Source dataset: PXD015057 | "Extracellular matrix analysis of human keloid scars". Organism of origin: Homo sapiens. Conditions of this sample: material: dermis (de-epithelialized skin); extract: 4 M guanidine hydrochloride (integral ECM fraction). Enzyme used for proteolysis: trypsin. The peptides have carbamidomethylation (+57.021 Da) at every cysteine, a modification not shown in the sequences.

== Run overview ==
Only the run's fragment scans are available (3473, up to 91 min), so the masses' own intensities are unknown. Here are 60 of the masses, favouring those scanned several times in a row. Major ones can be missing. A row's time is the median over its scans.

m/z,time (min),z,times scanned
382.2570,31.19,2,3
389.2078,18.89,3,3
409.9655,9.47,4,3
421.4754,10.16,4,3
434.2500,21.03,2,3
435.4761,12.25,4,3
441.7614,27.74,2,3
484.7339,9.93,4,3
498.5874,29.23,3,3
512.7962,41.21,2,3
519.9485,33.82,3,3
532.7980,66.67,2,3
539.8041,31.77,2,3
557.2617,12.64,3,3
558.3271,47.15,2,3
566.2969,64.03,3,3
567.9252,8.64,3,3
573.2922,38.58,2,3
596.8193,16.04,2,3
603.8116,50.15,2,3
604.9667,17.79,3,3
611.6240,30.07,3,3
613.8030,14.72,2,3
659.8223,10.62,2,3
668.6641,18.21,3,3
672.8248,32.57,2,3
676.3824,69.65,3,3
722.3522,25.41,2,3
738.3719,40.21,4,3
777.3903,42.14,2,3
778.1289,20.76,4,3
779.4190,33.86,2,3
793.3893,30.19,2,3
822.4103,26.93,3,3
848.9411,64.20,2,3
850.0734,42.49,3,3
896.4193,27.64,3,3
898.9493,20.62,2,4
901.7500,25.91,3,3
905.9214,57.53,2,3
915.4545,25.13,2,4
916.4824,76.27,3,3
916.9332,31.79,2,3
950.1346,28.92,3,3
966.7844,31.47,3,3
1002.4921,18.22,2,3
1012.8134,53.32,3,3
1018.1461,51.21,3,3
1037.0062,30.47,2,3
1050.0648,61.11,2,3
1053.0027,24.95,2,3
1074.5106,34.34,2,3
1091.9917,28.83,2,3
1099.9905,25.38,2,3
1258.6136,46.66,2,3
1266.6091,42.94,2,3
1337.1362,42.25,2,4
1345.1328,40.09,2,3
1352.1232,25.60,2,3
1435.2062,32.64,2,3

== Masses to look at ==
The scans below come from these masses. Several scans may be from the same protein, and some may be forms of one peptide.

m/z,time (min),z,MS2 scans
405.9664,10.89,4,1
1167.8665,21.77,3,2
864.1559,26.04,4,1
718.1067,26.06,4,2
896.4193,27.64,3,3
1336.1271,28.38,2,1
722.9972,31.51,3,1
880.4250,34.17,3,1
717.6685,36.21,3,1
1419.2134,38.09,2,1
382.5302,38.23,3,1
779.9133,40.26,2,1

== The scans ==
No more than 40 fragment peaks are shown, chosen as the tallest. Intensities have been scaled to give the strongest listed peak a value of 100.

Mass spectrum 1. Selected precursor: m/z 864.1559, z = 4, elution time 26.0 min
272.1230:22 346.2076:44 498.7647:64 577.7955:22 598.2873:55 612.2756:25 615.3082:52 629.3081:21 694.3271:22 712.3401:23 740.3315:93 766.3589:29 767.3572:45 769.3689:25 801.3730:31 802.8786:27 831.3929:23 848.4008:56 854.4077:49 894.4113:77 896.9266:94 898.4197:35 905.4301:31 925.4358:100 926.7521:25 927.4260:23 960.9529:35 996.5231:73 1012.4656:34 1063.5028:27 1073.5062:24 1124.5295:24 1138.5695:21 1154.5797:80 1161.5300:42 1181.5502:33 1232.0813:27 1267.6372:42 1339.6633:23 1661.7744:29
Labelled peaks: 346.21 [y4] | 615.31 [y7] | 801.37 [y9] | 1154.58 [y13] | 577.80 [y13++] | 1339.66 [y15] | 848.40 [y19++] | 896.93 [y20++] | 598.29 [y20+++] | 925.44 [y21++] | 960.95 [y22++] | 1232.08 [y28++] | 905.43 [y31+++] | 740.33 [b8] | 894.41 [b10] | 1161.53 [b13] | 767.36 [b17++] | 802.88 [b18++] | 1661.77 [b19] | 831.39 [b19++] | 927.43 [b21-H2O++] | 712.34 [a8] | 612.28 [PGDRGE internal]
Likeliest peptide: GAPGDRGEPGPP(ox)GPAGFAGPP(ox)GADGQPGAKGEPGDAGAK
Est. probability: 35%

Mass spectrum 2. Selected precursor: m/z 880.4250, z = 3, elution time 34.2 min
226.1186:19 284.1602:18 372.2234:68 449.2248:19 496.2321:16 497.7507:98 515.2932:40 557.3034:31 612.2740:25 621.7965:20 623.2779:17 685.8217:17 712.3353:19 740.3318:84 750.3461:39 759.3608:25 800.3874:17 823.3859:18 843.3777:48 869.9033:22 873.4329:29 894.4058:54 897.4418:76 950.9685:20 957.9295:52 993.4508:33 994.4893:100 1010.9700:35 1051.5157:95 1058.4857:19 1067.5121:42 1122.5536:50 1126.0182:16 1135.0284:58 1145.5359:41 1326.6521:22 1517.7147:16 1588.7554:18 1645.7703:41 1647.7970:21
Labelled peaks: 372.22 [y4] | 557.30 [y6] | 800.39 [y9] | 897.44 [y10] | 449.22 [y10++] | 994.49 [y11] | 497.75 [y11++] | 1051.52 [y12] | 1122.55 [y13] | 1326.65 [y15] | 873.43 [y20++] | 226.12 [b3] | 740.33 [b8] | 894.41 [b10] | 496.23 [b11++] | 1145.54 [b13] | 621.80 [b14++] | 685.82 [b16++] | 1517.71 [b17] | 759.36 [b17++] | 1588.76 [b18] | 1645.77 [b19] | 823.39 [b19++] | 1126.02 [b26-NH3++] | 712.34 [a8] | 612.27 [PGDRGE internal]
Likeliest peptide: GAPGDRGEPGPPGPAGFAGPPGADGQPGAK
Est. probability: 99%

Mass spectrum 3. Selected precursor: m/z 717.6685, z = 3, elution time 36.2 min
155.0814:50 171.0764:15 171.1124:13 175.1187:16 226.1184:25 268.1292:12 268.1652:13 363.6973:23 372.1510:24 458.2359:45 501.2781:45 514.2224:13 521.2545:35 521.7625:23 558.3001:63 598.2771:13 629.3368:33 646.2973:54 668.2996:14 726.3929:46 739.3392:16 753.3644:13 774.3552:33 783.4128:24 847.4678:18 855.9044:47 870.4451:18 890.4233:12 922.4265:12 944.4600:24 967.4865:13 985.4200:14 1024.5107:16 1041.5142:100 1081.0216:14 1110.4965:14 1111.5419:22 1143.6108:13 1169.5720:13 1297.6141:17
Labelled peaks: 175.12 [y1] | 458.24 [y4] | 646.30 [y6] | 774.36 [y7] | 944.46 [y9] | 1041.51 [y10] | 1169.57 [y12] | 890.42 [y19++] | 372.15 [b5] | 226.12 [GAP internal] | 268.17 [PGL internal] | 514.22 [P(ox)GSQGA internal]
Likeliest peptide: GDAGAPGAP(ox)GSQGAPGLQGMPGER
Est. probability: 20%
Other candidates: GDAGAP(ox)GAPGSQGAPGLQGMPGER 20%
The fragments leave the site open.

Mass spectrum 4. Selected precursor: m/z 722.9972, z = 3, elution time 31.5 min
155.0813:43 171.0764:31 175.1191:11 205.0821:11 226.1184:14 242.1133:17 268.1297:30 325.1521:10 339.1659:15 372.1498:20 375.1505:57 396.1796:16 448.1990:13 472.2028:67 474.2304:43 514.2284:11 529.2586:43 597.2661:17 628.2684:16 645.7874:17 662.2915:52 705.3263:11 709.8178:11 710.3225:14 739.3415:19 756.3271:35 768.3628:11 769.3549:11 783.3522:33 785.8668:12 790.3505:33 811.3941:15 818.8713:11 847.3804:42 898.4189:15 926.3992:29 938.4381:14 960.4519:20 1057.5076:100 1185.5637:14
Labelled peaks: 175.12 [y1] | 474.23 [y4] | 662.29 [y6] | 790.35 [y7] | 960.45 [y9] | 1057.51 [y10] | 529.26 [y10++] | 1185.56 [y12] | 785.87 [y16++] | 898.42 [y19++] | 372.15 [b5] | 597.27 [b8] | 226.12 [GAP internal] | 242.11 [GAP(ox) internal] | 339.17 [PGAP(ox) internal] | 514.23 [P(ox)GSQGA internal]
Likeliest peptide: GDAGAPGAP(ox)GSQGAPGLQGMP(ox)GER
Est. probability: 35%

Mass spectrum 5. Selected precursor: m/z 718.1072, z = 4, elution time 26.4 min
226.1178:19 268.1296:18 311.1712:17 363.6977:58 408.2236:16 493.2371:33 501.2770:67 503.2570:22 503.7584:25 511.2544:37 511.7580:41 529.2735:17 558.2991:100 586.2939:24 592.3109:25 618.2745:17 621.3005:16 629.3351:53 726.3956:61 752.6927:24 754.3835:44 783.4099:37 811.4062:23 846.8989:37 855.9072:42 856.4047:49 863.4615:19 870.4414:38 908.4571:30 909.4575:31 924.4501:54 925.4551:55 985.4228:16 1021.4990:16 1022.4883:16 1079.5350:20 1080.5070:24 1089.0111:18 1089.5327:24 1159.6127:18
Labelled peaks: 501.28 [y5] | 558.30 [y6] | 629.34 [y7] | 726.40 [y8] | 363.70 [y8++] | 783.41 [y9] | 870.44 [y10] | 855.91 [y19++] | 1089.01 [y25++] | 863.46 [b10] | 1159.61 [b14] | 503.76 [y12-H2O++] | 846.90 [y19-H2O++] | 1080.51 [y25-NH3++] | 311.17 [b4-H2O] | 408.22 [b5-H2O] | 226.12 [GPA internal] | 268.13 [GPP(ox) internal] | 493.24 [PP(ox)GPAG internal] | 856.40 [y19++ 13C]
Likeliest peptide: GLTGPIGPP(ox)GPAGAP(ox)GDKGESGPSGPAGPTGAR
Est. probability: 35%

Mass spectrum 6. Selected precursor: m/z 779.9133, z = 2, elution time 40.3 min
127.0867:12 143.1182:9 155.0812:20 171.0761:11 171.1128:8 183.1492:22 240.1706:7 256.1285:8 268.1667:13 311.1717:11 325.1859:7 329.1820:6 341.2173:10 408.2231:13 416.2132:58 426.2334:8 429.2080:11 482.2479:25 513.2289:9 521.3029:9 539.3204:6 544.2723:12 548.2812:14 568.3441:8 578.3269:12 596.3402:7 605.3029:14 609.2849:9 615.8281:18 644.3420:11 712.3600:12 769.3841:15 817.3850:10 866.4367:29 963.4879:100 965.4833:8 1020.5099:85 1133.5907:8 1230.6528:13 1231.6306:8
Labelled peaks: 416.21 [y4] | 544.27 [y6] | 712.36 [y8] | 769.38 [y9] | 866.44 [y10] | 963.49 [y11] | 482.25 [y11++] | 1020.51 [y12] | 1133.59 [y13] | 1230.65 [y14] | 615.83 [y14++] | 644.34 [y15++] | 171.11 [b2] | 329.18 [b4] | 426.23 [b5] | 539.32 [b6] | 596.34 [b7] | 311.17 [b4-H2O] | 408.22 [b5-H2O] | 521.30 [b6-H2O] | 578.33 [b7-H2O] | 143.12 [a2] | 568.34 [a7] | 127.09 [GP-CO internal] | 155.08 [GP internal] | 256.13 [TGP internal] | 268.17 [GPI internal] | 325.19 [GPIG internal]
Likeliest peptide: GLTGPIGPPGPAGAPGDK
Est. probability: 99%

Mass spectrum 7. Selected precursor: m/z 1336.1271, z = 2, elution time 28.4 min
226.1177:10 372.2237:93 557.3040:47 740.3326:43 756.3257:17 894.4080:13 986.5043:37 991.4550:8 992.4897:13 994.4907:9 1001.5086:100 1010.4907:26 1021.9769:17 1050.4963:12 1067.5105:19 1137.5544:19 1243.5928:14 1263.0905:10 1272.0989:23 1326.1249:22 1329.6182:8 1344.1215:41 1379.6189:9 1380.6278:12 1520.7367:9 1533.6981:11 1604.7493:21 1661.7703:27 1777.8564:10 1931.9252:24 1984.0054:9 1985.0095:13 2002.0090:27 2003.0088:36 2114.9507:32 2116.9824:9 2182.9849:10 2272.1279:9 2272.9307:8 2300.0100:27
Labelled peaks: 372.22 [y4] | 557.30 [y6] | 1010.49 [y11] | 1067.51 [y12] | 1777.86 [y20] | 1931.93 [y22] | 1137.55 [y25++] | 1272.10 [y28++] | 226.12 [b3] | 740.33 [b8] | 894.41 [b10] | 991.46 [b11] | 1329.62 [b15] | 1533.70 [b17] | 1604.75 [b18] | 1661.77 [b19] | 2114.95 [b24] | 2300.01 [b26] | 992.49 [y11-H2O] | 1050.50 [y12-NH3] | 1021.98 [y23-H2O++]
Likeliest peptide: GAPGDRGEPGPP(ox)GPAGFAGPP(ox)GADGQPGAK
Est. probability: 35%

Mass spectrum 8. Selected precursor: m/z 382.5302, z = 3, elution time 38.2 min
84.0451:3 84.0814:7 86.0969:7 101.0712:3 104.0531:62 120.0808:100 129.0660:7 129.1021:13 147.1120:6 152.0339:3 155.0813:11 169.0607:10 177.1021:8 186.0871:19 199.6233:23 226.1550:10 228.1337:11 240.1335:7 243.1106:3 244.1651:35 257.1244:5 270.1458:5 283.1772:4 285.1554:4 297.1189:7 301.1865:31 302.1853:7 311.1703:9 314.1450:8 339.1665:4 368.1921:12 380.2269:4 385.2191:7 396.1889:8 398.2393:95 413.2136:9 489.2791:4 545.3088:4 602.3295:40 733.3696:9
Labelled peaks: 147.11 [y1] | 244.17 [y2] | 301.19 [y3] | 398.24 [y4] | 199.62 [y4++] | 545.31 [y5] | 602.33 [y6] | 733.37 [y7] | 186.09 [b2] | 257.12 [b3] | 314.15 [b4] | 413.21 [b5] | 129.10 [y1-H2O] | 226.16 [y2-H2O] | 283.18 [y3-H2O] | 380.23 [y4-H2O] | 169.06 [b2-NH3] | 297.12 [b4-NH3] | 396.19 [b5-NH3] | 385.22 [a5] | 129.07 [AG internal] | 155.08 [PG internal] | 228.13 [AGV internal] | 84.05 [imm Q-NH3] | 84.08 [imm K-NH3] | 101.07 [imm Q] | 104.05 [imm M] | 120.08 [imm F]
Likeliest peptide: GQAGVMGFPGPK
Est. probability: 99%

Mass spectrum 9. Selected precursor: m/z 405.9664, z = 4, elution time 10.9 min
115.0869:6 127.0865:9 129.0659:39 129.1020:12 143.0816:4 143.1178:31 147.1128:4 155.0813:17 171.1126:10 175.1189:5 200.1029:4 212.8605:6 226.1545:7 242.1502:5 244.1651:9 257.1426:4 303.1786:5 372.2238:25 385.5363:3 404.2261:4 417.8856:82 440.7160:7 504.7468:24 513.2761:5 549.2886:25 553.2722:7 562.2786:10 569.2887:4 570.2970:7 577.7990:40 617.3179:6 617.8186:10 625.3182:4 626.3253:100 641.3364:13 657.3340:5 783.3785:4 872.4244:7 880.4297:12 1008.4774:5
Labelled peaks: 147.11 [y1] | 244.17 [y2] | 372.22 [y4] | 872.42 [y9] | 549.29 [y11++] | 577.80 [y12++] | 385.54 [y12+++] | 626.33 [y13++] | 417.89 [y13+++] | 129.07 [b2] | 200.10 [b3] | 625.32 [b14++] | 129.10 [y1-H2O] | 226.15 [y2-H2O] | 569.29 [y12-NH3++] | 617.32 [y13-H2O++] | 617.82 [y13-NH3++] | 115.09 [AA-CO internal] | 127.09 [PG-CO internal] | 143.08 [AA internal] | 143.12 [GL-CO internal] | 155.08 [PG internal] | 171.11 [GL internal] | 242.15 [AGL internal]
Likeliest peptide: GAAGLPGPKGDRGDAGPK
Est. probability: 99%

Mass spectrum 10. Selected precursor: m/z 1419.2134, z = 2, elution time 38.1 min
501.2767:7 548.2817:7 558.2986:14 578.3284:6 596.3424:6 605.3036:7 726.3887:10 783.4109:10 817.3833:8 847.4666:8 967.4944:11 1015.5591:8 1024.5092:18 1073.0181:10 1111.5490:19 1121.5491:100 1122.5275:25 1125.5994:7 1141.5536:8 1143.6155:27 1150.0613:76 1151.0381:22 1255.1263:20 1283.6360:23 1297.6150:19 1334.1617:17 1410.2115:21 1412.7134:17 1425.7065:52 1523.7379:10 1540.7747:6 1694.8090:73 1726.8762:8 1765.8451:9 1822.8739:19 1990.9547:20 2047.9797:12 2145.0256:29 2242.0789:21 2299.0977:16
Compared with scan 6, this peptide measures about 1278.60 Da heavier. The peaks in common include that scan's b7. Shifted by that mass: scan 6's y4 to 1694.81 (y19 here), y6 to 1822.87 (y21 here), y8 to 1990.95 (y23 here), y9 to 2047.98 (y24 here), y10 to 2145.03 (y25 here).
Labelled peaks: 501.28 [y5] | 558.30 [y6] | 726.39 [y8] | 783.41 [y9] | 967.49 [y11] | 1024.51 [y12] | 1111.55 [y13] | 1297.62 [y15] | 1425.71 [y16] | 1694.81 [y19] | 1765.85 [y20] | 1822.87 [y21] | 1990.95 [y23] | 2047.98 [y24] | 2145.03 [y25] | 1073.02 [y25++] | 2242.08 [y26] | 1121.55 [y26++] | 2299.10 [y27] | 1150.06 [y27++] | 1255.13 [y29++] | 1283.64 [y30++] | 1334.16 [y31++] | 596.34 [b7] | 847.47 [b10] | 1015.56 [b12] | 1143.62 [b14] | 1412.71 [b17] | 1726.88 [b20] | 1141.55 [y27-NH3++] | 578.33 [b7-H2O] | 1125.60 [b14-H2O] | 1410.21 [prec-H2O++]
Likeliest peptide: GLTGPIGPPGPAGAPGDKGESGPSGPAGPTGAR
Est. probability: 99%

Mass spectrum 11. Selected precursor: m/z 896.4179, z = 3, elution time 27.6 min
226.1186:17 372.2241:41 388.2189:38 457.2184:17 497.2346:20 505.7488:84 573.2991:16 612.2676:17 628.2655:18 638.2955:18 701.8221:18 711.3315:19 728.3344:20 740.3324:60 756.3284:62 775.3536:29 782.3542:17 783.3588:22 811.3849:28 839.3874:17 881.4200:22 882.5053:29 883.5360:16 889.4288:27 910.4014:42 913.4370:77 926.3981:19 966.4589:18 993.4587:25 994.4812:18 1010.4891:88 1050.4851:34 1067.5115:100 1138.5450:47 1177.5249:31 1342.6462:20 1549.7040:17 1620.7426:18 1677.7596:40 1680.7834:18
Labelled peaks: 388.22 [y4] | 573.30 [y6] | 913.44 [y10] | 457.22 [y10++] | 1010.49 [y11] | 505.75 [y11++] | 1067.51 [y12] | 1138.55 [y13] | 1342.65 [y15] | 1680.78 [y19] | 889.43 [y20++] | 966.46 [y22++] | 756.33 [b8] | 910.40 [b10] | 1177.52 [b13] | 701.82 [b16++] | 1549.70 [b17] | 775.35 [b17++] | 1620.74 [b18] | 1677.76 [b19] | 839.39 [b19++] | 993.46 [y11-NH3] | 497.23 [y11-NH3++] | 1050.49 [y12-NH3] | 728.33 [a8] | 226.12 [GPA internal] | 628.27 [P(ox)GDRGE internal]
Likeliest peptide: GAP(ox)GDRGEPGPP(ox)GPAGFAGPPGADGQP(ox)GAK
Est. probability: 15%
Other candidates: GAPGDRGEP(ox)GPP(ox)GPAGFAGPPGADGQP(ox)GAK 15%
The fragments leave the site open.

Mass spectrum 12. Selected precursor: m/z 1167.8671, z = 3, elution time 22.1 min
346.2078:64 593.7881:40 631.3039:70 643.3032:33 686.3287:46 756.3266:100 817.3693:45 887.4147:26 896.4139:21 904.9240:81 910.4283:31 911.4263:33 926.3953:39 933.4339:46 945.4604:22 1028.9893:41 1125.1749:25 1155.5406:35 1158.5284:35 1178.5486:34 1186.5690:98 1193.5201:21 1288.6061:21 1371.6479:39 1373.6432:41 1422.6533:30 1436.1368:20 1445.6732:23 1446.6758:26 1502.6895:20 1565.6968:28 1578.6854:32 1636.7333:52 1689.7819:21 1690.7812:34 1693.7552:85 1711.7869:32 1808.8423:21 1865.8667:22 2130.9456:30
Labelled peaks: 346.21 [y4] | 631.30 [y7] | 817.37 [y9] | 945.46 [y10] | 1186.57 [y13] | 593.79 [y13++] | 1371.65 [y15] | 686.33 [y15++] | 1711.79 [y19] | 1808.84 [y20] | 904.92 [y20++] | 1865.87 [y21] | 933.43 [y21++] | 1288.61 [y29++] | 1373.64 [y31++] | 1125.17 [y37+++] | 756.33 [b8] | 926.40 [b10] | 1193.52 [b13] | 1565.70 [b17] | 1636.73 [b18] | 1693.76 [b19] | 2130.95 [b24] | 1436.14 [b32++] | 1578.69 [b35++] | 896.41 [y20-NH3++]
Likeliest peptide: GAP(ox)GDRGEP(ox)GPP(ox)GPAGFAGPPGADGQP(ox)GAKGEP(ox)GDAGAK
Est. probability: 30%

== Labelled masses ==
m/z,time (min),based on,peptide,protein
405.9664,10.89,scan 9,GAAGLPGPKGDRGDAGPK,COL1A1
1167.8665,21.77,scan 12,GAP(ox)GDRGEP(ox)GPP(ox)GPAGFAGPPGADGQP(ox)GAKGEP(ox)GDAGAK (only a guess),"COL1A1, if the peptide is right"
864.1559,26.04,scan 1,GAPGDRGEPGPP(ox)GPAGFAGPP(ox)GADGQPGAKGEPGDAGAK (only a guess),"COL1A1, if the peptide is right"
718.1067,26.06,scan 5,GLTGPIGPP(ox)GPAGAP(ox)GDKGESGPSGPAGPTGAR (only a guess),"COL1A1, if the peptide is right"
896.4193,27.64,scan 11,GAP(ox)GDRGEPGPP(ox)GPAGFAGPPGADGQP(ox)GAK (only a guess),"COL1A1, if the peptide is right"
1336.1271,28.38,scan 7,GAPGDRGEPGPP(ox)GPAGFAGPP(ox)GADGQPGAK (only a guess),"COL1A1, if the peptide is right"
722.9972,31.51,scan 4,GDAGAPGAP(ox)GSQGAPGLQGMP(ox)GER (only a guess),"COL1A1, if the peptide is right"
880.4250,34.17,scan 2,GAPGDRGEPGPPGPAGFAGPPGADGQPGAK,COL1A1
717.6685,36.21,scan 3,GDAGAPGAP(ox)GSQGAPGLQGMPGER (only a guess),"COL1A1, if the peptide is right"
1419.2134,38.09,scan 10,GLTGPIGPPGPAGAPGDKGESGPSGPAGPTGAR,COL1A1
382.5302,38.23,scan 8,GQAGVMGFPGPK,COL1A1
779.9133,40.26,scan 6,GLTGPIGPPGPAGAPGDK,COL1A1

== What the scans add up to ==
- Scans 2, 6, 8, 9 and 10: 5 peptides of Collagen alpha-1(I) chain (COL1A1, P02452). These scans cover residues 575-586, 734-751 and 764-826 of its 1464 residues. Scans 1, 3, 4, 5, 7, 11 and 12 may belong here too.